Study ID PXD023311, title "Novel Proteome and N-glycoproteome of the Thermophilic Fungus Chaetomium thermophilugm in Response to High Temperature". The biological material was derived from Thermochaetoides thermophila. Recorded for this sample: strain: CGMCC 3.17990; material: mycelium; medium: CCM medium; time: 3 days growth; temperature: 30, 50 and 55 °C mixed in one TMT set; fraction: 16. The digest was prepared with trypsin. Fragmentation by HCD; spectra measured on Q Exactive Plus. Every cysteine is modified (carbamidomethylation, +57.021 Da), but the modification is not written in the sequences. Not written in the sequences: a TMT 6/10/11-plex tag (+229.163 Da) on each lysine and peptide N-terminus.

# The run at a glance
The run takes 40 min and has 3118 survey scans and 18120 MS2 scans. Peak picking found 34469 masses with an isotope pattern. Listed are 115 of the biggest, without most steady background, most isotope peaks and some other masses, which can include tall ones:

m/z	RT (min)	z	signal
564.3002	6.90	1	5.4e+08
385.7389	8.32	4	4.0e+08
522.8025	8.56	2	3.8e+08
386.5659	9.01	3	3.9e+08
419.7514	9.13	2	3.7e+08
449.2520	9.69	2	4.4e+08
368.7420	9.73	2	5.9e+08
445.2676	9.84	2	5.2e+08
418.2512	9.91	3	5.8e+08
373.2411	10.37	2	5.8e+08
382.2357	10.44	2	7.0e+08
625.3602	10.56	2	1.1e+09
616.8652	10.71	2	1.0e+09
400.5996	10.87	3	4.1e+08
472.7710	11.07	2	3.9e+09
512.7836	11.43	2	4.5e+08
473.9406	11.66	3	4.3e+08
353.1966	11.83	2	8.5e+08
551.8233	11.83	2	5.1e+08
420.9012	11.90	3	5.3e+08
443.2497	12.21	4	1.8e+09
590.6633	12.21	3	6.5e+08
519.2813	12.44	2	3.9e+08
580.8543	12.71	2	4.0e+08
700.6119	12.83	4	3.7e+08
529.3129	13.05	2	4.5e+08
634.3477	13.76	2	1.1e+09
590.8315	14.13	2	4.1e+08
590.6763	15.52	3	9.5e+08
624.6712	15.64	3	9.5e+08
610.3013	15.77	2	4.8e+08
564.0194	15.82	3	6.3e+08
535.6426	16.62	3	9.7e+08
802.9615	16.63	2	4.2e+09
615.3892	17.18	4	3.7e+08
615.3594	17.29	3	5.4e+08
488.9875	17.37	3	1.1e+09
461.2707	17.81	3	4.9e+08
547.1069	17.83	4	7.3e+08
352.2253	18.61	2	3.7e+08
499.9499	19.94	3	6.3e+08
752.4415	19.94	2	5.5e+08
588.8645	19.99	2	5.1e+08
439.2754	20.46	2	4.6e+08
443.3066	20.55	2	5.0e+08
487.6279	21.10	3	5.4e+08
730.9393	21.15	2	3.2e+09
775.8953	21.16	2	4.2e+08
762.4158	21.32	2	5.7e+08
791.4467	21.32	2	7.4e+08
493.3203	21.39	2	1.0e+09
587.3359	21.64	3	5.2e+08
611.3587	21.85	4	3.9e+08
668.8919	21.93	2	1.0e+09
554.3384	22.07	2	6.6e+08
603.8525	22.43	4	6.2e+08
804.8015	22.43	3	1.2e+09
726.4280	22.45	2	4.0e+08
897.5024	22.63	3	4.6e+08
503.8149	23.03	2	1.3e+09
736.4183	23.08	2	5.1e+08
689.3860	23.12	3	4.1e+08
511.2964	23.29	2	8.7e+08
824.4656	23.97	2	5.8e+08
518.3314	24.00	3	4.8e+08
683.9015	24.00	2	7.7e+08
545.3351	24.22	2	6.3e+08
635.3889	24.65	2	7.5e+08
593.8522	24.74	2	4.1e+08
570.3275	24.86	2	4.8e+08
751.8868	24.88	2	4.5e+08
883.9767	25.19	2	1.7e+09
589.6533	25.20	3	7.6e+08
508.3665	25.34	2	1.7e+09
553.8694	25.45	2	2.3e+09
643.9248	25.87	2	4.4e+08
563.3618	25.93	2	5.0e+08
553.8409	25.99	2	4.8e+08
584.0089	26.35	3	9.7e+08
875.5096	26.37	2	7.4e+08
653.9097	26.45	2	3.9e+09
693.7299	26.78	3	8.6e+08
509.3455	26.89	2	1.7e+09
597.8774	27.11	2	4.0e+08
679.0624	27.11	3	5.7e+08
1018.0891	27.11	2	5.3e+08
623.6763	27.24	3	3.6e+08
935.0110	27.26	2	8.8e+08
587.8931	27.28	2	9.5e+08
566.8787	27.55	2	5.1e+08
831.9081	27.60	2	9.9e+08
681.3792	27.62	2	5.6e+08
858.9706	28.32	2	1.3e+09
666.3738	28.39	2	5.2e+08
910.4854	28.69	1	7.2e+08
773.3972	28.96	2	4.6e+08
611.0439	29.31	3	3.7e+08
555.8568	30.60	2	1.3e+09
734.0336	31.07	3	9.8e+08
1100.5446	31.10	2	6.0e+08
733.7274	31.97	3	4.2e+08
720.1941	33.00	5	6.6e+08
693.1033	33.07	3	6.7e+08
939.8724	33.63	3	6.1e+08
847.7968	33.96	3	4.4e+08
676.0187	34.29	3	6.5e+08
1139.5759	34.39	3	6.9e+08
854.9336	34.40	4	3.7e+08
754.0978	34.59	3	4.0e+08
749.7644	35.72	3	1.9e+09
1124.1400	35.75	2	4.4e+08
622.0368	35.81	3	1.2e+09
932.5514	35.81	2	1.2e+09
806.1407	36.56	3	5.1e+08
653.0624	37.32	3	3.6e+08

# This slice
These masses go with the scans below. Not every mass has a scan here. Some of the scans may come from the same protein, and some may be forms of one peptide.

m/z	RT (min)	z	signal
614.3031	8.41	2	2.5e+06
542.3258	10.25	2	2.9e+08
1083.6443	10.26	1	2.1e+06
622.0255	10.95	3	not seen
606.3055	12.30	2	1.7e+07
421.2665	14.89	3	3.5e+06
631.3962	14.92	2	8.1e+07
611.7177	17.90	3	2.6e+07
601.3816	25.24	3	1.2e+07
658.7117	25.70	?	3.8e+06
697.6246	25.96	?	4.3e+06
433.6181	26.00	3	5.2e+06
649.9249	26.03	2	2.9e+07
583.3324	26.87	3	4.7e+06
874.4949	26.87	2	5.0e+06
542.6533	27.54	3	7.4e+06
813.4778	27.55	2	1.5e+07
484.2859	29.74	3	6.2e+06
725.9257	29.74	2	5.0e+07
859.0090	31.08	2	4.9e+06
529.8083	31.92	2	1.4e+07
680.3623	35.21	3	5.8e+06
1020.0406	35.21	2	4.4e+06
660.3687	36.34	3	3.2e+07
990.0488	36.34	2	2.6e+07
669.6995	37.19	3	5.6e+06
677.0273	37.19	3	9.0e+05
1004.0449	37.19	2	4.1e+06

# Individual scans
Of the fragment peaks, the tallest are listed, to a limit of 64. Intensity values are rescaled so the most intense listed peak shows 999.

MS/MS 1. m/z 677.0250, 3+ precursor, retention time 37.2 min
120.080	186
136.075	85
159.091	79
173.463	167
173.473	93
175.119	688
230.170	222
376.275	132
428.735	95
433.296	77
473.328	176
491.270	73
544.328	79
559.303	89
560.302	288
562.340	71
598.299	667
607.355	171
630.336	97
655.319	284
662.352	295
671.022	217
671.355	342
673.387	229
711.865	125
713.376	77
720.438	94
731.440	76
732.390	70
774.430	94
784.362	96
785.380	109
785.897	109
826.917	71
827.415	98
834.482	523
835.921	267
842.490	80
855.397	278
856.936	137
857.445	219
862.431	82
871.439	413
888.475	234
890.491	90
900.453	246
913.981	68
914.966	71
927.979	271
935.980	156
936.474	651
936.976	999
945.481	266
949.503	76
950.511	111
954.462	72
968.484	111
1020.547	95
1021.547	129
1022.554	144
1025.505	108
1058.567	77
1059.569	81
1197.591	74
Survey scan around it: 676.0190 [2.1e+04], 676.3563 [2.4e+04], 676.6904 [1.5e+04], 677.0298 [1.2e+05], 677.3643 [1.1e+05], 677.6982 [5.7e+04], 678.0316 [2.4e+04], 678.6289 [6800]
Sequence: unidentified

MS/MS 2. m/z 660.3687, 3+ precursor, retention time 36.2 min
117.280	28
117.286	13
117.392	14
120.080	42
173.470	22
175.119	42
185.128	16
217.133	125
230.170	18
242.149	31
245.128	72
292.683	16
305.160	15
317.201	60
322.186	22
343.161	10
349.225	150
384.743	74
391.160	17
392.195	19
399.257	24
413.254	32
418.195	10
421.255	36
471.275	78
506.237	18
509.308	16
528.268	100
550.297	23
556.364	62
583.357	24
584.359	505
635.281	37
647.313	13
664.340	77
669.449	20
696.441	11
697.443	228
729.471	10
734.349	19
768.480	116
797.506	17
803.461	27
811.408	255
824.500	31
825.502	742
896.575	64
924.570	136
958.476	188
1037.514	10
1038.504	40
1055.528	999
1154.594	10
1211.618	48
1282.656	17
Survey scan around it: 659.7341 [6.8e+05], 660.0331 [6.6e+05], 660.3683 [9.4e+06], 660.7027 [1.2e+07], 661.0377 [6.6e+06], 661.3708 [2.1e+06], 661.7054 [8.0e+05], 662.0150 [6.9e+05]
Sequence: SPGILAGVPFFNEVFR [0.99]
Source protein: Nicotinate-nucleotide pyrophosphorylase [carboxylating] (CTHT_0014810, G0S1U1, Chaetomium thermophilum)
Labelled peaks: 1055.528 [y8] | 825.502 [b7] | 584.359 [b4] | 811.408 [y6] | 697.443 [b5] | 958.476 [y7] | 924.570 [b8] | 217.133 [int. PF-CO] | 768.480 [b6] | 528.268 [y8++] | 471.275 [b3] | 664.340 [y5] | 245.128 [int. PF] | 896.575 [a8] | 556.364 [a4] | 317.201 [b1] | 1211.618 [y10] | 120.080 [F immonium] | 175.119 [y1] | 1038.504 [y8-NH3] | 635.281 [int. PFFNE] | 421.255 [y3] | 242.149 [int. LAG] | 550.297 [y4] | 322.186 [y2] | 669.449 [a5] | 734.349 [int. PFFNEV] | 392.195 [int. PFF] | 230.170 [whole tag] | 506.237 [int. PFFN] | 1282.656 [y11] | 797.506 [a7] | 391.160 [int. FNE] | 509.308 [int. PGILAG] | 185.128 [int. LA] | 305.160 [y2-NH3] | 647.313 [y5-NH3] | 1154.594 [y9] | 1037.514 [y8-H2O] | 343.161 [int. NEV]

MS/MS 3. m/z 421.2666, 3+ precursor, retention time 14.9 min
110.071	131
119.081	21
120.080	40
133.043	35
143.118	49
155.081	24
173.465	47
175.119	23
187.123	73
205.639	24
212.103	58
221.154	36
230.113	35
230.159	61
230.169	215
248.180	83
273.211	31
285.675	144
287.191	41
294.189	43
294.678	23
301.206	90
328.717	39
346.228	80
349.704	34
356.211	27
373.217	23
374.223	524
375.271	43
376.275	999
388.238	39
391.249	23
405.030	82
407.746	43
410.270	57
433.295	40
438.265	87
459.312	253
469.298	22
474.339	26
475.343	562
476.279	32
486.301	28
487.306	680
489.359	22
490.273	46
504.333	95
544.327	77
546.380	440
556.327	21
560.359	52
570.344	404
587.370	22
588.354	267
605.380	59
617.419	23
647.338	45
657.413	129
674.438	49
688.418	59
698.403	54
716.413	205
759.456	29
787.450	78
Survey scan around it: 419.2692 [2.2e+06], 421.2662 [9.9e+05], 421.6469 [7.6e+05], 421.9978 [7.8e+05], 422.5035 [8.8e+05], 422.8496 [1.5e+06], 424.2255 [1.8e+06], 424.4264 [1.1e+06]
Sequence: GSITQAVK [0.99]
Source protein: Nicotinate-nucleotide pyrophosphorylase [carboxylating] (CTHT_0014810, G0S1U1, Chaetomium thermophilum)
Labelled peaks: 376.275 [y1] | 487.306 [b3] | 475.343 [y2] | 374.223 [b2] | 546.380 [y3] | 570.344 [b4-H2O] | 588.354 [b4] | 459.312 [a3] | 230.169 [whole tag] | 716.413 [b5] | 657.413 [y4-NH3] | 346.228 [a2] | 787.450 [b6] | 688.418 [a5] | 212.103 [int. TQ-H2O] | 698.403 [b5-H2O] | 560.359 [a4] | 674.438 [y4] | 287.191 [b1] | 230.113 [int. TQ] | 759.456 [a6] | 356.211 [b2-H2O] | 469.298 [b3-H2O]

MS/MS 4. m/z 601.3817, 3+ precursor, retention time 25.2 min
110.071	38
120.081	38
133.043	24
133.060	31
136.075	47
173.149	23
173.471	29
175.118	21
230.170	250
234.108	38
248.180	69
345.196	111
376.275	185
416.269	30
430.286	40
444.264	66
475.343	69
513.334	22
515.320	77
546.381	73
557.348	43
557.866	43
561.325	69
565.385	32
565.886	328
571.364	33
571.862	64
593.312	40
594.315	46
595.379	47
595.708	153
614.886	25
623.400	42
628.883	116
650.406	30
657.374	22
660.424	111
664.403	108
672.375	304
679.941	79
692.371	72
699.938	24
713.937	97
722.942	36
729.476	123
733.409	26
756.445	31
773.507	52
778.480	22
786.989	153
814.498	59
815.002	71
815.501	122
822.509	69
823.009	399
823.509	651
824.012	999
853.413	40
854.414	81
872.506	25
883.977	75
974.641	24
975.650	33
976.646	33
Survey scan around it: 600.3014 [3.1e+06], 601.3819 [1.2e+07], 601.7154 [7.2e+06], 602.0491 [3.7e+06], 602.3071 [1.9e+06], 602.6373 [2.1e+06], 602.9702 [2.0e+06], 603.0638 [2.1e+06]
Sequence: DVLDKLNAVK [0.99]
Source protein: Nuclear segregation protein (Bfr1)-like protein (CTHT_0030150, G0S3P7, Chaetomium thermophilum)
Labelled peaks: 565.886 [y6++] | 672.375 [b4] | 230.170 [whole tag] | 376.275 [y1] | 595.708 [precursor-NH3+++] | 729.476 [y9++] | 628.883 [b7++] | 660.424 [y4] | 345.196 [b1] | 664.403 [b8++] | 713.937 [b9++] | 679.941 [y8++] | 515.320 [b5++] | 546.381 [y3] | 475.343 [y2] | 444.264 [b2] | 571.862 [b6++] | 773.507 [y5] | 595.379 [precursor-H2O+++] | 557.348 [b3] | 623.400 [y7++] | 416.269 [a2] | 614.886 [y7-NH3++]

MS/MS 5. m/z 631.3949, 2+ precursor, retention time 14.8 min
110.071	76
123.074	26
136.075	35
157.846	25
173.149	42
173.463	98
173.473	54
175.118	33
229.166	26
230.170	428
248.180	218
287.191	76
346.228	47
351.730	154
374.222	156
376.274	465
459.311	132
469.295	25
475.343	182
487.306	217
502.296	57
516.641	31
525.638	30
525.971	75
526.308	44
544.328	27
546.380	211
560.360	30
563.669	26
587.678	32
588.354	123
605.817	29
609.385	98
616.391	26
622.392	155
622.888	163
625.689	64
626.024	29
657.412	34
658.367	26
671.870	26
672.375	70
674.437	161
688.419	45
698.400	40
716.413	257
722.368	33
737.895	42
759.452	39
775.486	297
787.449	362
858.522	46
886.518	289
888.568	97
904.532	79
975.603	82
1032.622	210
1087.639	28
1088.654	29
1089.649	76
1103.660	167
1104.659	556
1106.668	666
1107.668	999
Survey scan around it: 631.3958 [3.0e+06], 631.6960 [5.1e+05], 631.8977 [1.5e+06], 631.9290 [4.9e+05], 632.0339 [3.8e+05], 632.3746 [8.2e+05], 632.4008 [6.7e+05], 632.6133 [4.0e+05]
Same neutral mass as scan 3, at another charge and at about the same time. Shared peaks include scan 3's b3, b4, b5, b6, y1, y2, y3 and y4.
Sequence: GSITQAVK [0.99]
Source protein: Nicotinate-nucleotide pyrophosphorylase [carboxylating] (CTHT_0014810, G0S1U1, Chaetomium thermophilum)
Labelled peaks: 376.274 [y1] | 230.170 [whole tag] | 787.449 [b6] | 775.486 [y5] | 886.518 [b7] | 716.413 [b5] | 487.306 [b3] | 546.380 [y3] | 475.343 [y2] | 622.888 [precursor-NH3++] | 674.437 [y4] | 374.222 [b2] | 622.392 [precursor-H2O++] | 459.311 [a3] | 588.354 [b4] | 888.568 [y6] | 975.603 [y7] | 287.191 [b1] | 346.228 [a2] | 858.522 [a7] | 688.419 [a5] | 698.400 [b5-H2O] | 759.452 [a6] | 657.412 [y4-NH3] | 560.360 [a4] | 469.295 [b3-H2O]

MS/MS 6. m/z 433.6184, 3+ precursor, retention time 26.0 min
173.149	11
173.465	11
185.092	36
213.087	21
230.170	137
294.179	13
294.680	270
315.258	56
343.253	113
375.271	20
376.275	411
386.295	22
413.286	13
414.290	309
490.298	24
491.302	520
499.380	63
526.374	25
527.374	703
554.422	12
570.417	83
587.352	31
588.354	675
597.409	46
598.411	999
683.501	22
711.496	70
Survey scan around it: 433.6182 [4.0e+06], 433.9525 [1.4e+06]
Sequence: IALAIPDK [0.99]
Source protein: Nuclear segregation protein (Bfr1)-like protein (CTHT_0030150, G0S3P7, Chaetomium thermophilum)
Labelled peaks: 598.411 [b4] | 527.374 [b3] | 588.354 [y3] | 491.302 [y2] | 376.275 [y1] | 414.290 [b2] | 294.680 [y3++] | 230.170 [whole tag] | 343.253 [b1] | 570.417 [a4] | 711.496 [b5] | 499.380 [a3] | 315.258 [a1] | 185.092 [int. PD-CO] | 683.501 [a5] | 386.295 [a2] | 213.087 [int. PD]

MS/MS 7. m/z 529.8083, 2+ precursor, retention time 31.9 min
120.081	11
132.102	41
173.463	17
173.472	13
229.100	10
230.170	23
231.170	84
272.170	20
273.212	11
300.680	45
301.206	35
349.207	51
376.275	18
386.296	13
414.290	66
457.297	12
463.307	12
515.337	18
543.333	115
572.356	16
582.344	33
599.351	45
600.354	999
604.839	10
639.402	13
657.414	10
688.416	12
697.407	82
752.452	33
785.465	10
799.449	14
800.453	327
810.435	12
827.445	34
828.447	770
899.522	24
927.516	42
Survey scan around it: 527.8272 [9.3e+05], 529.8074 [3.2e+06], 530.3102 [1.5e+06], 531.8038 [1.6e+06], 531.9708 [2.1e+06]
Sequence: none found

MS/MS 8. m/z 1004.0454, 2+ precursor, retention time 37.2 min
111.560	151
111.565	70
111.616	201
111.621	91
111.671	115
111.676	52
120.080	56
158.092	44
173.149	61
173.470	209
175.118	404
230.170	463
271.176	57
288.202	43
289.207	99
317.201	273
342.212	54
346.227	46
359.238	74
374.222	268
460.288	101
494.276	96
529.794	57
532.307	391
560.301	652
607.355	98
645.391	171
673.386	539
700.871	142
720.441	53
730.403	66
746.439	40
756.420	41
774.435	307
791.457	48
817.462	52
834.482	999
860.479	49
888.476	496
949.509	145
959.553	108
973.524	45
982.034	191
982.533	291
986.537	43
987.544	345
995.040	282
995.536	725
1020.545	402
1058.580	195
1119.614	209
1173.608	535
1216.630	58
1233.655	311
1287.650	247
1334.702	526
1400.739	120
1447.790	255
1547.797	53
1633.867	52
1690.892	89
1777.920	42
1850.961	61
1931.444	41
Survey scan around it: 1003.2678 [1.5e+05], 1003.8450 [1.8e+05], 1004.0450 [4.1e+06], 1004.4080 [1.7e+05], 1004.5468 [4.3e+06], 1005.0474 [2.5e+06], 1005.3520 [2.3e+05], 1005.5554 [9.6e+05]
Sequence: SGWLTNVADNIFTALR [0.99]
Source protein: Nicotinate-nucleotide pyrophosphorylase [carboxylating] (CTHT_0014810, G0S1U1, Chaetomium thermophilum)
Labelled peaks: 834.482 [y7] | 995.536 [precursor-NH3++] | 560.301 [b3] | 673.386 [b4] | 1173.608 [b9] | 1334.702 [y12] | 888.476 [b6] | 230.170 [whole tag] | 175.118 [y1] | 1020.545 [y9] | 532.307 [a3] | 987.544 [b7] | 1233.655 [y11] | 774.435 [b5] | 995.040 [precursor-H2O++] | 317.201 [b1] | 374.222 [b2] | 1447.790 [y13] | 1287.650 [b10] | 1119.614 [y10] | 1058.580 [b8] | 645.391 [a4] | 949.509 [y8] | 1400.739 [b11] | 959.553 [a7] | 460.288 [y4] | 289.207 [a1] | 607.355 [y5] | 1690.892 [y15] | 359.238 [y3] | 1216.630 [y11-NH3] | 271.176 [y2-NH3] | 120.080 [F immonium] | 342.212 [y3-NH3] | 720.441 [y6] | 1547.797 [b12] | 817.462 [y7-NH3] | 1633.867 [y14] | 860.479 [a6] | 346.227 [a2] | 158.092 [y1-NH3] | 288.202 [y2] | 756.420 [b5-H2O] | 746.439 [a5]

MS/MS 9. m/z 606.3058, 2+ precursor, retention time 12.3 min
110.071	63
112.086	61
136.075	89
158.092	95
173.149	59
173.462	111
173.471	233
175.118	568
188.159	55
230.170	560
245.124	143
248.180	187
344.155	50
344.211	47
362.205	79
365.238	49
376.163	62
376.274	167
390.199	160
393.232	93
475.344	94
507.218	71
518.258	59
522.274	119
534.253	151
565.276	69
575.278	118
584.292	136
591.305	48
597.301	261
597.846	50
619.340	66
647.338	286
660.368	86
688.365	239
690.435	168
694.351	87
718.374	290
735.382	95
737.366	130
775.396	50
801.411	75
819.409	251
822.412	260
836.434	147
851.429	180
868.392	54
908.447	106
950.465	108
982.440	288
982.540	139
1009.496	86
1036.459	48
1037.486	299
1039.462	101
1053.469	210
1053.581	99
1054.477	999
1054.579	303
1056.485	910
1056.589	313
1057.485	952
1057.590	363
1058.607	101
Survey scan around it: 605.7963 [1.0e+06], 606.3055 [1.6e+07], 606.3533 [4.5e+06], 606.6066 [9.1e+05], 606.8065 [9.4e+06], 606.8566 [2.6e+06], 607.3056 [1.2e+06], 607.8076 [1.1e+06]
Sequence: CSGIATMSR [0.99]
Source protein: Nicotinate-nucleotide pyrophosphorylase [carboxylating] (CTHT_0014810, G0S1U1, Chaetomium thermophilum)
Labelled peaks: 175.118 [y1] | 230.170 [whole tag] | 1037.486 [b8] | 718.374 [b5] | 647.338 [b4] | 597.301 [precursor-H2O++] | 822.412 [y8] | 819.409 [b6] | 390.199 [b1] | 534.253 [b3] | 245.124 [y2-NH3] | 950.465 [b7] | 735.382 [y7] | 158.092 [y1-NH3] | 1009.496 [a8] | 362.205 [a1] | 801.411 [b6-H2O] | 565.276 [y5] | 619.340 [a4] | 376.163 [y3-NH3] | 112.086 [R-NH3 immonium]

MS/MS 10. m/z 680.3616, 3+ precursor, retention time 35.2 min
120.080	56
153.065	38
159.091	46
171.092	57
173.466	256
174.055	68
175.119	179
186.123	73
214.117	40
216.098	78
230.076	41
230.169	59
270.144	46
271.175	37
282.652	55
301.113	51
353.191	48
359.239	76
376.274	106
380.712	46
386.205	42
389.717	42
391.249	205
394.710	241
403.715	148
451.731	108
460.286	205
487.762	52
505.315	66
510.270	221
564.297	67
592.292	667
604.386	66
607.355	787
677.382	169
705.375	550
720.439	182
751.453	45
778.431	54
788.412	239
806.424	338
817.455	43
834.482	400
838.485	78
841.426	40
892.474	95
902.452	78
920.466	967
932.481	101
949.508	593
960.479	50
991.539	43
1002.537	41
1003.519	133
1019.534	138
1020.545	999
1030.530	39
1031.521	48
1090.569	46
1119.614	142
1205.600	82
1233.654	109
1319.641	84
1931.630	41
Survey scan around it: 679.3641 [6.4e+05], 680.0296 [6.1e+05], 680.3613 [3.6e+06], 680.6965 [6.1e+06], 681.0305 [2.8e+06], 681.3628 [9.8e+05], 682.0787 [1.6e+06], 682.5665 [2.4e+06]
Compared with scan 8, the neutral mass is about 31.99 Da heavier. The peaks in common include scan 8's y4, y5, y6, y7, y8, y9, y10 and y11. Moved by the same mass: that scan's b3 to 592.292, b4 to 705.375, b5 to 806.424, b6 to 920.466, b7 to 1019.534.
Sequence: SGW[Dioxidation]LTNVADNIFTALR [0.85]
Source protein: Nicotinate-nucleotide pyrophosphorylase [carboxylating] (CTHT_0014810, G0S1U1, Chaetomium thermophilum)
Labelled peaks: 1020.545 [y9] | 920.466 [b6] | 607.355 [y5] | 592.292 [b3] | 949.508 [y8] | 705.375 [b4] | 834.482 [y7] | 806.424 [b5] | 788.412 [b5-H2O] | 460.286 [y4] | 720.439 [y6] | 175.119 [y1] | 677.382 [a4] | 1119.614 [y10] | 1019.534 [b7] | 1003.519 [y9-NH3] | 1233.654 [y11] | 932.481 [y8-NH3] | 892.474 [a6] | 1319.641 [b10] | 1205.600 [b9] | 216.098 [int. TN] | 902.452 [b6-H2O] | 359.239 [y3] | 186.123 [int. NV-CO] | 564.297 [a3] | 230.169 [whole tag] | 120.080 [F immonium] | 778.431 [a5] | 301.113 [int. ADN] | 1090.569 [b8] | 159.091 [W immonium] | 817.455 [y7-NH3] | 991.539 [a7] | 386.205 [int. TNVA] | 230.076 [int. DN] | 1002.537 [y9-H2O] | 214.117 [int. NV] | 271.175 [y2-NH3]

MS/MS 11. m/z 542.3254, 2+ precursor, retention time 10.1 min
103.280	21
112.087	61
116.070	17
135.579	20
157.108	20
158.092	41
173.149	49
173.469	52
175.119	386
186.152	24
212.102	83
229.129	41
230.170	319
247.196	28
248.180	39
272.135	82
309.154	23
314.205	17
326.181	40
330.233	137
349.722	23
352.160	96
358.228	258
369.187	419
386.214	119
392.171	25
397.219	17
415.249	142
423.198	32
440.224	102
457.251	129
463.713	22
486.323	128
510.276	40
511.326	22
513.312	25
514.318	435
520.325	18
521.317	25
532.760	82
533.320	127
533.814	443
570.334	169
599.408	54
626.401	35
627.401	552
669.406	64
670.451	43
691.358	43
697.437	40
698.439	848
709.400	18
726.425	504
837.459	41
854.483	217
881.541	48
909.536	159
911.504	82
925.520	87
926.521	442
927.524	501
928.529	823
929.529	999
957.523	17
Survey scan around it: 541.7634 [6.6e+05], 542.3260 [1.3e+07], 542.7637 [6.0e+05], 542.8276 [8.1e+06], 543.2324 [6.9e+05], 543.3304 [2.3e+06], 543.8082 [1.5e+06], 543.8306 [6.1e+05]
Sequence: QGVIAPNR [0.99]
Source protein: 40S ribosomal protein S6 (CTHT_0005340, G0RY43, Chaetomium thermophilum)
Labelled peaks: 698.439 [b5] | 627.401 [b4] | 726.425 [y7] | 533.814 [precursor-NH3++] | 514.318 [b3] | 369.187 [y3-NH3] | 175.119 [y1] | 230.170 [whole tag] | 358.228 [b1] | 570.334 [y5] | 909.536 [b7] | 415.249 [b2] | 330.233 [a1] | 457.251 [y4] | 486.323 [a3] | 533.320 [precursor-H2O++] | 386.214 [y3] | 440.224 [y4-NH3] | 212.102 [int. PN] | 272.135 [y2-NH3] | 669.406 [y6] | 112.087 [R-NH3 immonium] | 599.408 [a4] | 881.541 [a7] | 158.092 [y1-NH3] | 229.129 [y4++] | 157.108 [y1-H2O] | 709.400 [y7-NH3]

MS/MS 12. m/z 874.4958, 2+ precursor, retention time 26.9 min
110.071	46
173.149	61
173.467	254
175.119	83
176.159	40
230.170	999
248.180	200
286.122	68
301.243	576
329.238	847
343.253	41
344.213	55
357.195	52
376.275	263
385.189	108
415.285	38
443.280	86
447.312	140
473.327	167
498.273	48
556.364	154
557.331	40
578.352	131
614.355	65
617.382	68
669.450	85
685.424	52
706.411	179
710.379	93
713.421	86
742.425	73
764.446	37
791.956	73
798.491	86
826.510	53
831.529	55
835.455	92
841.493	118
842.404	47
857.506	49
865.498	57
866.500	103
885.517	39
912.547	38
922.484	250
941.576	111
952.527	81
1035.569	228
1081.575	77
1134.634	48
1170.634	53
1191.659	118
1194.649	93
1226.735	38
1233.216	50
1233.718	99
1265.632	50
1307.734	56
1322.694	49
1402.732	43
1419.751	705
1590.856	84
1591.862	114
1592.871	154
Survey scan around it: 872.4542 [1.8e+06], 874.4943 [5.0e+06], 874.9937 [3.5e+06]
Sequence: VPMGVLSEQMAK [0.99]
Source protein: acetyl-CoA C-acyltransferase (CTHT_0042470, G0SAJ1, Chaetomium thermophilum)
Labelled peaks: 230.170 [whole tag] | 329.238 [b1] | 1419.751 [y11] | 301.243 [a1] | 376.275 [y1] | 922.484 [y6] | 1035.569 [y7] | 706.411 [y4] | 447.312 [y2] | 578.352 [y3] | 1191.659 [y9] | 385.189 [int. PMGV] | 710.379 [y11++] | 835.455 [y5] | 713.421 [b5] | 286.122 [int. PMG] | 614.355 [b4] | 1170.634 [b9] | 826.510 [b6] | 685.424 [a5] | 1322.694 [y10] | 498.273 [int. PMGVL] | 1134.634 [y8] | 1402.732 [y11-NH3] | 557.331 [b3]

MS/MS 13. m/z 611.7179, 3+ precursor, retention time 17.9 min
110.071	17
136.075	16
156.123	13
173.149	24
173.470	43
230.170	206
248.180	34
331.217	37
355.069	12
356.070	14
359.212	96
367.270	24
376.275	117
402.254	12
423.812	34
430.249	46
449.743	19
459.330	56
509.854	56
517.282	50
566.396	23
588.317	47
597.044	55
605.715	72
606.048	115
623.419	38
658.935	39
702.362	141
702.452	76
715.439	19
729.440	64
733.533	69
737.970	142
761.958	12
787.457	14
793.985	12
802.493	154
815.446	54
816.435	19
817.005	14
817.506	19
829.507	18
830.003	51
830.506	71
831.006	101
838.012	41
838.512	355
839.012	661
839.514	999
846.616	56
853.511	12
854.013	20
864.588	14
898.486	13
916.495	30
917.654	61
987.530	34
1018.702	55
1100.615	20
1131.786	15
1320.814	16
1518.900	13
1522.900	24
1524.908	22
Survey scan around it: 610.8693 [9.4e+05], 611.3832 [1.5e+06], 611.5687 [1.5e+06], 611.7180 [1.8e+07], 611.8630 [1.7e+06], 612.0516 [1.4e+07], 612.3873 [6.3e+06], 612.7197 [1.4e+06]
Sequence: EASANLTALKK [0.99]
Source protein: Nuclear segregation protein (Bfr1)-like protein (CTHT_0030150, G0S3P7, Chaetomium thermophilum)
Labelled peaks: 230.170 [whole tag] | 737.970 [y10++] | 702.362 [b5] | 376.275 [y1] | 606.048 [precursor-NH3+++] | 359.212 [b1] | 702.452 [y9++] | 605.715 [precursor-H2O+++] | 733.533 [y2] | 729.440 [b10++] | 917.654 [y4] | 509.854 [y5++] | 846.616 [y3] | 459.330 [y4++] | 1018.702 [y5] | 815.446 [b6] | 517.282 [b3] | 588.317 [b4] | 430.249 [b2] | 658.935 [y8++] | 623.419 [y7++] | 331.217 [a1] | 423.812 [y3++] | 987.530 [b8] | 916.495 [b7] | 367.270 [y2++] | 566.396 [y6++] | 1100.615 [b9] | 1131.786 [y6] | 898.486 [b7-H2O] | 402.254 [a2]

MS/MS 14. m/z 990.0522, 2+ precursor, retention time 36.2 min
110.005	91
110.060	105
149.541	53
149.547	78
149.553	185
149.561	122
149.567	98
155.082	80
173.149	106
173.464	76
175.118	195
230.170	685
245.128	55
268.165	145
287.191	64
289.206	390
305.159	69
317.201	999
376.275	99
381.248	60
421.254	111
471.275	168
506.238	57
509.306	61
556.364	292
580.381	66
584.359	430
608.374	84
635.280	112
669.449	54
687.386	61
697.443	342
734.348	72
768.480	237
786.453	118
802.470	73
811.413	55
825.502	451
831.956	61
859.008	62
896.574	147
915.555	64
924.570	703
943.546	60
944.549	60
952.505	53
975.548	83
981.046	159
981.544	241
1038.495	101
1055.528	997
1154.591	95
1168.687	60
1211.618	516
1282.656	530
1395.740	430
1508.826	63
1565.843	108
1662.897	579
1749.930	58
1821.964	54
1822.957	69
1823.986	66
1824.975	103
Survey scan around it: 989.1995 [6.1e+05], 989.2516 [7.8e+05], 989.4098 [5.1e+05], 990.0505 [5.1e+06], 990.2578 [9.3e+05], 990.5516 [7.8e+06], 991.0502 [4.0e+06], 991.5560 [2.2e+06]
Same neutral mass as scan 2, at another charge and at about the same time. Recurring here: scan 2's b8, y1, y3, y6, y8, y9, y10 and y11.
Sequence: SPGILAGVPFFNEVFR [0.99]
Source protein: Nicotinate-nucleotide pyrophosphorylase [carboxylating] (CTHT_0014810, G0S1U1, Chaetomium thermophilum)
Labelled peaks: 317.201 [b1] | 1055.528 [y8] | 924.570 [b8] | 230.170 [whole tag] | 1662.897 [y15] | 1282.656 [y11] | 1211.618 [y10] | 825.502 [b7] | 584.359 [b4] | 1395.740 [y12] | 289.206 [a1] | 697.443 [b5] | 556.364 [a4] | 981.544 [precursor-NH3++] | 768.480 [b6] | 175.118 [y1] | 471.275 [b3] | 981.046 [precursor-H2O++] | 896.574 [a8] | 268.165 [int. PGI] | 635.280 [int. PFFNE] | 421.254 [y3] | 1565.843 [y14] | 1038.495 [y8-NH3] | 1154.591 [y9] | 155.082 [int. PG] | 734.348 [int. PFFNEV] | 305.159 [y2-NH3] | 1508.826 [y13] | 509.306 [int. PGILAG] | 831.956 [y15++] | 381.248 [int. PGIL] | 1168.687 [b10] | 506.238 [int. PFFN] | 245.128 [int. PF] | 811.413 [y6] | 669.449 [a5]

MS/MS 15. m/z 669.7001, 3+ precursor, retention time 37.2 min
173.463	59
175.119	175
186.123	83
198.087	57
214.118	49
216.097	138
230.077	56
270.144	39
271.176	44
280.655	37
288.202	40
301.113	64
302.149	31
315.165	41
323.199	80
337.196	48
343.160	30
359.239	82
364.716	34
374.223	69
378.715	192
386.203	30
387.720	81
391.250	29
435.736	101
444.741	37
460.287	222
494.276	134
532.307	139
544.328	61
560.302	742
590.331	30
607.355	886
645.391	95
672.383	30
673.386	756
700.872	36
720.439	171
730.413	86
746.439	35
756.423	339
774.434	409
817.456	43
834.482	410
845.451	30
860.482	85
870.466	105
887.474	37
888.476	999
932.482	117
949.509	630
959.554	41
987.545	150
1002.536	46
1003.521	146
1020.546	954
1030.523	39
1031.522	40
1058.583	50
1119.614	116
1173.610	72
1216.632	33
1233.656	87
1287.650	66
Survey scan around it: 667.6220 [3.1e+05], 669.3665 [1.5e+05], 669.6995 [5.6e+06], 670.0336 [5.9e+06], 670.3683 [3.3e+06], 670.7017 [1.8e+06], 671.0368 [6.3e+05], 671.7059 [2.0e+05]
The same neutral mass as scan 8, in a different charge state and at about the same time. Shared peaks include that scan's y4, y5, y6, y7, y8, y9, y10 and y11.
Sequence: SGWLTNVADNIFTALR [0.99]
Source protein: Nicotinate-nucleotide pyrophosphorylase [carboxylating] (CTHT_0014810, G0S1U1, Chaetomium thermophilum)
Labelled peaks: 888.476 [b6] | 1020.546 [y9] | 607.355 [y5] | 673.386 [b4] | 560.302 [b3] | 949.509 [y8] | 834.482 [y7] | 774.434 [b5] | 756.423 [b5-H2O] | 460.287 [y4] | 175.119 [y1] | 720.439 [y6] | 987.545 [b7] | 1003.521 [y9-NH3] | 532.307 [a3] | 216.097 [int. TN] | 932.482 [y8-NH3] | 1119.614 [y10] | 870.466 [b6-H2O] | 645.391 [a4] | 1233.656 [y11] | 860.482 [a6] | 186.123 [int. NV-CO] | 359.239 [y3] | 1173.610 [b9] | 374.223 [b2] | 1287.650 [b10] | 301.113 [int. ADN] | 198.087 [int. TN-H2O] | 230.077 [int. DN] | 1058.583 [b8] | 214.118 [int. NV] | 1002.536 [y9-H2O] | 271.176 [y2-NH3] | 817.456 [y7-NH3] | 315.165 [int. TNV] | 959.554 [a7] | 288.202 [y2] | 746.439 [a5] | 1216.632 [y11-NH3] | 343.160 [int. DNI] | 590.331 [y5-NH3] | 386.203 [int. TNVA]

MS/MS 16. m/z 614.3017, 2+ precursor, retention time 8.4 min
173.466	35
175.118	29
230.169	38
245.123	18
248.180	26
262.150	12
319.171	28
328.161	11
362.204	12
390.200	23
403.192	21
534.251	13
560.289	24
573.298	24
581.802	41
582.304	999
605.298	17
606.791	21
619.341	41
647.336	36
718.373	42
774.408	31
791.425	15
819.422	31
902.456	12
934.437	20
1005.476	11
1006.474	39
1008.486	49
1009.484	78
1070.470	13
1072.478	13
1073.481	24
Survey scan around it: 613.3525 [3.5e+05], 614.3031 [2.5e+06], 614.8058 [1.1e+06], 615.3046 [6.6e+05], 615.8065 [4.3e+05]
Compared with scan 9, the neutral mass is about 15.99 Da heavier. The peaks in common include that scan's b1, b3, b4, b5, b6 and y1.
Sequence: CSGIATM[Oxidation]SR [0.90]
Source protein: Nicotinate-nucleotide pyrophosphorylase [carboxylating] (CTHT_0014810, G0S1U1, Chaetomium thermophilum)
Labelled peaks: 582.304 [precursor-CH4SO++] | 718.373 [b5] | 619.341 [a4] | 230.169 [whole tag] | 647.336 [b4] | 819.422 [b6] | 774.408 [y8-CH4SO] | 175.118 [y1] | 390.200 [b1] | 245.123 [y2-NH3] | 605.298 [precursor-H2O++] | 791.425 [a6] | 534.251 [b3] | 902.456 [b7-CH4SO] | 362.204 [a1] | 262.150 [y2]

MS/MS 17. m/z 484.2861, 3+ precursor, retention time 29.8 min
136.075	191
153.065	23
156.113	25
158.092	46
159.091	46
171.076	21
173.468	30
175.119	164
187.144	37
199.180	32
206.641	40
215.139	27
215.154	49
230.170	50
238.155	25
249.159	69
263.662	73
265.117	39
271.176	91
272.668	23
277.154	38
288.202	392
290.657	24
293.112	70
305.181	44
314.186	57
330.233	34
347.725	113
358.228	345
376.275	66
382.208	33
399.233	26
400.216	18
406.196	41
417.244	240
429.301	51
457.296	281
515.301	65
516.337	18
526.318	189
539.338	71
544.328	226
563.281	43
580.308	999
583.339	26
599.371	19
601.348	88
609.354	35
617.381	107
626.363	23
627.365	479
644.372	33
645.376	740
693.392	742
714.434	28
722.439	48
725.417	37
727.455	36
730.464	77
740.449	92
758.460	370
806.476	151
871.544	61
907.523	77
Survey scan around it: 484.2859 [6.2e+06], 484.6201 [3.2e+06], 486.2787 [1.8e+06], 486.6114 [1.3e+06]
Sequence: QVSTLLYELR [0.99]
Source protein: acetyl-CoA C-acyltransferase (CTHT_0042470, G0SAJ1, Chaetomium thermophilum)
Labelled peaks: 580.308 [y4] | 693.392 [y5] | 645.376 [b4] | 627.365 [b4-H2O] | 288.202 [y2] | 758.460 [b5] | 358.228 [b1] | 457.296 [b2] | 417.244 [y3] | 544.328 [b3] | 136.075 [Y immonium] | 526.318 [b3-H2O] | 175.119 [y1] | 806.476 [y6] | 617.381 [a4] | 740.449 [b5-H2O] | 271.176 [y2-NH3] | 730.464 [a5] | 907.523 [y7] | 293.112 [int. YE] | 249.159 [int. LY-CO] | 871.544 [b6] | 429.301 [a2] | 230.170 [whole tag] | 158.092 [y1-NH3] | 563.281 [y4-NH3] | 406.196 [int. LYE] | 265.117 [int. YE-CO] | 277.154 [int. LY] | 187.144 [int. TL-CO] | 330.233 [a1] | 215.139 [int. TL] | 399.233 [y3-H2O] | 290.657 [y4++] | 400.216 [y3-NH3] | 516.337 [a3]

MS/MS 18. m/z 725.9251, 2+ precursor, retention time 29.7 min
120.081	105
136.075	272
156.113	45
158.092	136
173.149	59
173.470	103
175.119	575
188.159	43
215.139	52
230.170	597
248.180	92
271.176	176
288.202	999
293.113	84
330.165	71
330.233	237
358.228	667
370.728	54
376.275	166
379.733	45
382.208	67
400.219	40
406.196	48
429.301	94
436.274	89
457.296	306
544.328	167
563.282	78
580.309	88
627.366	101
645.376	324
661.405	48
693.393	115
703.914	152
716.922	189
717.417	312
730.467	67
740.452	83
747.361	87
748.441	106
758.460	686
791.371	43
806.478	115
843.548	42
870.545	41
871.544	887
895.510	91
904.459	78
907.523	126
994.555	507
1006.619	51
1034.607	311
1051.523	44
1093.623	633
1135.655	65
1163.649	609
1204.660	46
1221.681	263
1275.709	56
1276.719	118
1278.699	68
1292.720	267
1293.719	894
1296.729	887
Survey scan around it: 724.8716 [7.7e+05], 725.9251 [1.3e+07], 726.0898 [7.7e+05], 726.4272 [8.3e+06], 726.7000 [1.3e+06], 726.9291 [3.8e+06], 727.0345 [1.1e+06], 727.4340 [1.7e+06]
Same neutral mass as scan 17, in a different charge state and at about the same time. Recurring here: that scan's b5, b6, y1, y2, y4, y5, y6 and y7.
Sequence: QVSTLLYELR [0.99]
Source protein: acetyl-CoA C-acyltransferase (CTHT_0042470, G0SAJ1, Chaetomium thermophilum)
Labelled peaks: 288.202 [y2] | 871.544 [b6] | 758.460 [b5] | 358.228 [b1] | 1093.623 [y9] | 1163.649 [b8] | 230.170 [whole tag] | 175.119 [y1] | 994.555 [y8] | 645.376 [b4] | 717.417 [precursor-NH3++] | 1034.607 [b7] | 457.296 [b2] | 136.075 [Y immonium] | 330.233 [a1] | 716.922 [precursor-H2O++] | 271.176 [y2-NH3] | 544.328 [b3] | 158.092 [y1-NH3] | 907.523 [y7] | 806.478 [y6] | 693.393 [y5] | 627.366 [b4-H2O] | 429.301 [a2] | 580.309 [y4] | 293.113 [int. YE] | 740.452 [b5-H2O] | 563.282 [y4-NH3] | 730.467 [a5] | 1135.655 [a8] | 215.139 [int. TL] | 406.196 [int. LYE] | 843.548 [a6] | 400.219 [y3-NH3]

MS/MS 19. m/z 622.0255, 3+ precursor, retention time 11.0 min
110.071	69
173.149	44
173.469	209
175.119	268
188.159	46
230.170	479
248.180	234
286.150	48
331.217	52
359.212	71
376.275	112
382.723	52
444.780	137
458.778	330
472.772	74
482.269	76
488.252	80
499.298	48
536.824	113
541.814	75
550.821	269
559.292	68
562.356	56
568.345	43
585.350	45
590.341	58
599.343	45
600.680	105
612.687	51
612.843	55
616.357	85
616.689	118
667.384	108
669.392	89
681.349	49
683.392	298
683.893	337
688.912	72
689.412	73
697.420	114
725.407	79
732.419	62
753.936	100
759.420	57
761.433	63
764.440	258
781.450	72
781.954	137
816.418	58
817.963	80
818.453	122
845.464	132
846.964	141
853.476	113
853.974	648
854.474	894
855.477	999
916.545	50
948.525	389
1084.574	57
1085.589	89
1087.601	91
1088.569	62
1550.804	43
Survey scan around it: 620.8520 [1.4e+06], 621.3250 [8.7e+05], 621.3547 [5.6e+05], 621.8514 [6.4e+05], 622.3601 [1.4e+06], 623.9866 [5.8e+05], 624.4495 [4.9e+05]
Sequence: EEAKPSPPAPVQR [0.99]
Source protein: Major facilitator superfamily (MFS) profile domain-containing protein (CTHT_0012630, G0S178, Chaetomium thermophilum)
Labelled peaks: 230.170 [whole tag] | 948.525 [y9] | 683.893 [b9++ 13C] | 458.778 [b4++] | 683.392 [b9++] | 550.821 [b6++] | 175.119 [y1] | 764.440 [y7] | 616.689 [precursor-NH3+++ 13C] | 667.384 [y6] | 616.357 [precursor-NH3+++] | 488.252 [b2] | 482.269 [y4-NH3] | 541.814 [b6-H2O++] | 689.412 [y11++ 13C] | 781.450 [b11++] | 688.912 [y11++] | 359.212 [b1] | 559.292 [b3] | 590.341 [b7-H2O++] | 382.723 [y7++] | 331.217 [a1] | 916.545 [b4] | 286.150 [y2-NH3] | 499.298 [y4] | 599.343 [b7++]

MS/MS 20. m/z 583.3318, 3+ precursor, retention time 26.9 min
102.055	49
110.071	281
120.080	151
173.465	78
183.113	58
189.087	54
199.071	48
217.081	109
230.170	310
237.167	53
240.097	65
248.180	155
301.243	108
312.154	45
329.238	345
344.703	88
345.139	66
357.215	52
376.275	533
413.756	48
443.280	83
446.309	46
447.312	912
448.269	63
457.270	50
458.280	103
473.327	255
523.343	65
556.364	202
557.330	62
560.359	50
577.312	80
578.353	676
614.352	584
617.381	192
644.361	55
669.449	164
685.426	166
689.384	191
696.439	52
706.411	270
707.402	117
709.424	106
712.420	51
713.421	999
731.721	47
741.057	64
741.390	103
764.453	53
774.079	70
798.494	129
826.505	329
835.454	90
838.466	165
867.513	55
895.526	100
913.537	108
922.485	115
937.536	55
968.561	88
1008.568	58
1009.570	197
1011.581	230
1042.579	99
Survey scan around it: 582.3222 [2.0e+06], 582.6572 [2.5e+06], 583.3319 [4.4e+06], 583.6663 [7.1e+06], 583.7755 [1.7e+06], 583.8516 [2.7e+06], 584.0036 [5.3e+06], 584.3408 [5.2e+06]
Same neutral mass as scan 12, at another charge and at about the same time. The peaks in common include scan 12's b5, b6, y1, y2, y3, y4, y5 and y6.
Sequence: VPMGVLSEQMAK [0.99]
Source protein: acetyl-CoA C-acyltransferase (CTHT_0042470, G0SAJ1, Chaetomium thermophilum)
Labelled peaks: 713.421 [b5] | 447.312 [y2] | 578.353 [y3] | 614.352 [b4] | 376.275 [y1] | 329.238 [b1] | 826.505 [b6] | 230.170 [whole tag] | 706.411 [y4] | 689.384 [y4-NH3] | 685.426 [a5] | 922.485 [y6] | 217.081 [int. SE] | 913.537 [b7] | 301.243 [a1] | 895.526 [b7-H2O] | 1042.579 [b8] | 835.454 [y5] | 345.139 [int. SEQ] | 557.330 [b3] | 189.087 [int. SE-CO] | 357.215 [int. GVLS] | 102.055 [E immonium] | 199.071 [int. SE-H2O]
Probable co-eluting peptide: NVLIESTFGSPK (3+, m/z 584.01): 443.280 [b2] | 473.327 [y2] | 556.364 [b3] | 560.359 [y3] | 617.381 [y4] | 669.449 [b4] | 764.453 [y5] | 798.494 [b5]

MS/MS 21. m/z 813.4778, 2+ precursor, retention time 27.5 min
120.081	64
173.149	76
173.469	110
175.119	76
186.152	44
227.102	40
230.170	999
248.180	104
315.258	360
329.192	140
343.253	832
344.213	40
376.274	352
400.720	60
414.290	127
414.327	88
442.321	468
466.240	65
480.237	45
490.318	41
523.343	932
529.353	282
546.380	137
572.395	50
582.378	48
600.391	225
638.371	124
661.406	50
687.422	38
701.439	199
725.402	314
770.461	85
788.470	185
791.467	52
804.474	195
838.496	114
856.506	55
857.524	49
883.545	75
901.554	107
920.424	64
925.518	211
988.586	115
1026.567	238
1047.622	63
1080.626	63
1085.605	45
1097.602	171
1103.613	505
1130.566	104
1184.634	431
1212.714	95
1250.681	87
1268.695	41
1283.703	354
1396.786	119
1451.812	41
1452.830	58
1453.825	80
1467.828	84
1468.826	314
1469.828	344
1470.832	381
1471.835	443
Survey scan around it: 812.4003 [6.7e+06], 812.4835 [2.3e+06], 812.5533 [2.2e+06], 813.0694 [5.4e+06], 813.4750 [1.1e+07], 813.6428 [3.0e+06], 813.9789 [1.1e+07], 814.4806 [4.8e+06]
Sequence: LVSATSLSDFK [0.99]
Source protein: Nicotinate-nucleotide pyrophosphorylase [carboxylating] (CTHT_0014810, G0S1U1, Chaetomium thermophilum)
Labelled peaks: 230.170 [whole tag] | 523.343 [y2] | 343.253 [b1] | 1103.613 [b9] | 442.321 [b2] | 1184.634 [y9] | 315.258 [a1] | 1283.703 [y10] | 376.274 [y1] | 725.402 [y4] | 529.353 [b3] | 1026.567 [y7] | 600.391 [b4] | 925.518 [y6] | 701.439 [b5] | 804.474 [precursor-H2O++] | 788.470 [b6] | 1097.602 [y8] | 638.371 [y3] | 988.586 [b8] | 901.554 [b7] | 414.327 [a2] | 1250.681 [b10] | 770.461 [b6-H2O] | 883.545 [b7-H2O] | 120.081 [F immonium] | 572.395 [a4] | 582.378 [b4-H2O] | 1085.605 [b9-H2O]
Probable co-eluting peptide: LAPNLNLDGIK (2+, m/z 813.50): 414.290 [b2] | 546.380 [y3] | 661.406 [y4] | 1080.626 [b8] | 1212.714 [y9]

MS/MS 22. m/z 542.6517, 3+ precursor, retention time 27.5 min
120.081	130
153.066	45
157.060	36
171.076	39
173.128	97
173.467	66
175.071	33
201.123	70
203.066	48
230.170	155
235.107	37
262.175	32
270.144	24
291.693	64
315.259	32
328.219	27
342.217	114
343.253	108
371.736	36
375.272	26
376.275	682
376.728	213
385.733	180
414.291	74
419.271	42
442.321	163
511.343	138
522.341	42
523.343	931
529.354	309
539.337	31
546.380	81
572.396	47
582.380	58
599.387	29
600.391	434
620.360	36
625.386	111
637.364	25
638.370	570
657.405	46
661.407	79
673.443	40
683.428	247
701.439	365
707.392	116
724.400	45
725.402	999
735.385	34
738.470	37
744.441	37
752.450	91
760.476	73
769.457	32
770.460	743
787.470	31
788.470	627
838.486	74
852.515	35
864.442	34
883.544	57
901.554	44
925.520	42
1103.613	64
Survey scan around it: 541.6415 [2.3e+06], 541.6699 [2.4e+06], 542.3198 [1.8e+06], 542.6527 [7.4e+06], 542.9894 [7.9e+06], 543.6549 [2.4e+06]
Same neutral mass as scan 21, in a different charge state and at about the same time. Recurring here: scan 21's b6, b7, b9, y1, y2, y3, y4 and y6.
Sequence: LVSATSLSDFK [0.99]
Source protein: Nicotinate-nucleotide pyrophosphorylase [carboxylating] (CTHT_0014810, G0S1U1, Chaetomium thermophilum)
Labelled peaks: 725.402 [y4] | 523.343 [y2] | 770.460 [b6-H2O] | 376.275 [y1] | 788.470 [b6] | 638.370 [y3] | 600.391 [b4] | 701.439 [b5] | 529.354 [b3] | 683.428 [b5-H2O] | 442.321 [b2] | 230.170 [whole tag] | 511.343 [b3-H2O] | 120.081 [F immonium] | 707.392 [y4-H2O] | 343.253 [b1] | 173.128 [int. SL-CO] | 838.486 [y5] | 760.476 [a6] | 201.123 [int. SL] | 1103.613 [b9] | 582.380 [b4-H2O] | 883.544 [b7-H2O] | 203.066 [int. SD] | 572.396 [a4] | 901.554 [b7] | 925.520 [y6] | 673.443 [a5] | 620.360 [y3-H2O] | 175.071 [int. SD-CO] | 315.259 [a1] | 262.175 [y2++]
Probable co-eluting peptide: LAPNLNLDGIK (3+, m/z 542.67): 414.291 [b2] | 546.380 [y3] | 625.386 [b4] | 661.407 [y4] | 738.470 [b5] | 852.515 [b6]

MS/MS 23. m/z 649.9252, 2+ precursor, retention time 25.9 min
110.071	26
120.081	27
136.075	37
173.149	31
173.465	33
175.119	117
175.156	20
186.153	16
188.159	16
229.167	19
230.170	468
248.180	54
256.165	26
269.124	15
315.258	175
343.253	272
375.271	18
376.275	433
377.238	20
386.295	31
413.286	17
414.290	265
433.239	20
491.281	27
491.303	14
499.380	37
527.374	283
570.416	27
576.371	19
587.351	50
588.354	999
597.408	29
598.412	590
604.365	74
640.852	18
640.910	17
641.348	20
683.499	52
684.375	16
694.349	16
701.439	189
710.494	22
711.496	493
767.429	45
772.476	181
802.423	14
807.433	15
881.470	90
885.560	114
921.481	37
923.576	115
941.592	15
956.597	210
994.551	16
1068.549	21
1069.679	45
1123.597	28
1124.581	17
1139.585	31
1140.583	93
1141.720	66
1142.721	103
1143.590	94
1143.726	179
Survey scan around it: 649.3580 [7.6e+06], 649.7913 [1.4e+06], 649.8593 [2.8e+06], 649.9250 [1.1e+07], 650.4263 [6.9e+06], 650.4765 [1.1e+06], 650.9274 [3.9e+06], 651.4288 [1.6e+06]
The same neutral mass as scan 6, at another charge and at about the same time. The peaks in common include that scan's b1, b2, b3, b4, b5, y1, y2 and y3.
Sequence: IALAIPDK [0.99]
Source protein: Nuclear segregation protein (Bfr1)-like protein (CTHT_0030150, G0S3P7, Chaetomium thermophilum)
Labelled peaks: 588.354 [y3] | 598.412 [b4] | 711.496 [b5] | 230.170 [whole tag] | 376.275 [y1] | 527.374 [b3] | 343.253 [b1] | 414.290 [b2] | 956.597 [y7] | 701.439 [y4] | 772.476 [y5] | 315.258 [a1] | 923.576 [b7] | 885.560 [y6] | 683.499 [a5] | 499.380 [a3] | 386.295 [a2] | 570.416 [a4] | 256.165 [int. ALA] | 491.303 [y2]
Probable co-eluting peptide: FNLYNIER (2+, m/z 649.36): 175.119 [y1] | 491.281 [b2] | 604.365 [b3] | 694.349 [y5] | 767.429 [b4] | 807.433 [y6] | 881.470 [b5] | 921.481 [y7] | 994.551 [b6] | 1123.597 [b7]

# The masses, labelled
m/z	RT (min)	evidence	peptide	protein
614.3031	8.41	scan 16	CSGIATM[Oxidation]SR	Nicotinate-nucleotide pyrophosphorylase [carboxylating] (G0S1U1)
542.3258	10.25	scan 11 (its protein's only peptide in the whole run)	QGVIAPNR	40S ribosomal protein S6 (G0RY43) (rests on one peptide)
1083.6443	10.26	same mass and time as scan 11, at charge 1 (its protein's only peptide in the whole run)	QGVIAPNR	40S ribosomal protein S6 (G0RY43) (rests on one peptide)
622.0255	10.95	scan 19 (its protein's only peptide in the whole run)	EEAKPSPPAPVQR	Major facilitator superfamily (MFS) profile domain-containing protein (G0S178) (rests on one peptide)
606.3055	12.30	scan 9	CSGIATMSR	Nicotinate-nucleotide pyrophosphorylase [carboxylating] (G0S1U1)
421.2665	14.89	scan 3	GSITQAVK	Nicotinate-nucleotide pyrophosphorylase [carboxylating] (G0S1U1)
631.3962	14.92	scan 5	GSITQAVK	Nicotinate-nucleotide pyrophosphorylase [carboxylating] (G0S1U1)
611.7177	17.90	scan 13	EASANLTALKK	Nuclear segregation protein (Bfr1)-like protein (G0S3P7)
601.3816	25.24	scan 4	DVLDKLNAVK	Nuclear segregation protein (Bfr1)-like protein (G0S3P7)
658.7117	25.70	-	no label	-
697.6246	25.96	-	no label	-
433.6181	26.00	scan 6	IALAIPDK	Nuclear segregation protein (Bfr1)-like protein (G0S3P7)
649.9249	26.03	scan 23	IALAIPDK	Nuclear segregation protein (Bfr1)-like protein (G0S3P7)
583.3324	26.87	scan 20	VPMGVLSEQMAK	acetyl-CoA C-acyltransferase (G0SAJ1)
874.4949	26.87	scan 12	VPMGVLSEQMAK	acetyl-CoA C-acyltransferase (G0SAJ1)
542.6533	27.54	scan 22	LVSATSLSDFK	Nicotinate-nucleotide pyrophosphorylase [carboxylating] (G0S1U1)
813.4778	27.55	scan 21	LVSATSLSDFK	Nicotinate-nucleotide pyrophosphorylase [carboxylating] (G0S1U1)
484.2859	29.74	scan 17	QVSTLLYELR	acetyl-CoA C-acyltransferase (G0SAJ1)
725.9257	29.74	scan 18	QVSTLLYELR	acetyl-CoA C-acyltransferase (G0SAJ1)
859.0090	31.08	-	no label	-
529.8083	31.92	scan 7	no label	-
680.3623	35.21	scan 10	SGW[Dioxidation]LTNVADNIFTALR	Nicotinate-nucleotide pyrophosphorylase [carboxylating] (G0S1U1)
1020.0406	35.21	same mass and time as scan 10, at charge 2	SGW[Dioxidation]LTNVADNIFTALR	Nicotinate-nucleotide pyrophosphorylase [carboxylating] (G0S1U1)
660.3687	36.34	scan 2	SPGILAGVPFFNEVFR	Nicotinate-nucleotide pyrophosphorylase [carboxylating] (G0S1U1)
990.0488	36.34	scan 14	SPGILAGVPFFNEVFR	Nicotinate-nucleotide pyrophosphorylase [carboxylating] (G0S1U1)
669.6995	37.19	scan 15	SGWLTNVADNIFTALR	Nicotinate-nucleotide pyrophosphorylase [carboxylating] (G0S1U1)
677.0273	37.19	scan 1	no label	-
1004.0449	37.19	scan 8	SGWLTNVADNIFTALR	Nicotinate-nucleotide pyrophosphorylase [carboxylating] (G0S1U1)

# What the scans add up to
- Scans 2, 3, 5, 8, 9, 10, 14, 15, 16, 21 and 22: 5 peptides of Nicotinate-nucleotide pyrophosphorylase [carboxylating] (CTHT_0014810, G0S1U1, Chaetomium thermophilum). These scans cover residues 337-347, 414-429, 942-957, 1006-1014 and 1074-1081 of its 1194 residues.
- Scans 4, 6, 13 and 23: 3 peptides of Nuclear segregation protein (Bfr1)-like protein (CTHT_0030150, G0S3P7, Chaetomium thermophilum). These scans cover residues 44-53, 56-63 and 220-230 of its 506 residues.
- Scans 12, 17, 18 and 20: 2 peptides of acetyl-CoA C-acyltransferase (CTHT_0042470, G0SAJ1, Chaetomium thermophilum). These scans cover residues 176-187 and 384-393 of its 419 residues.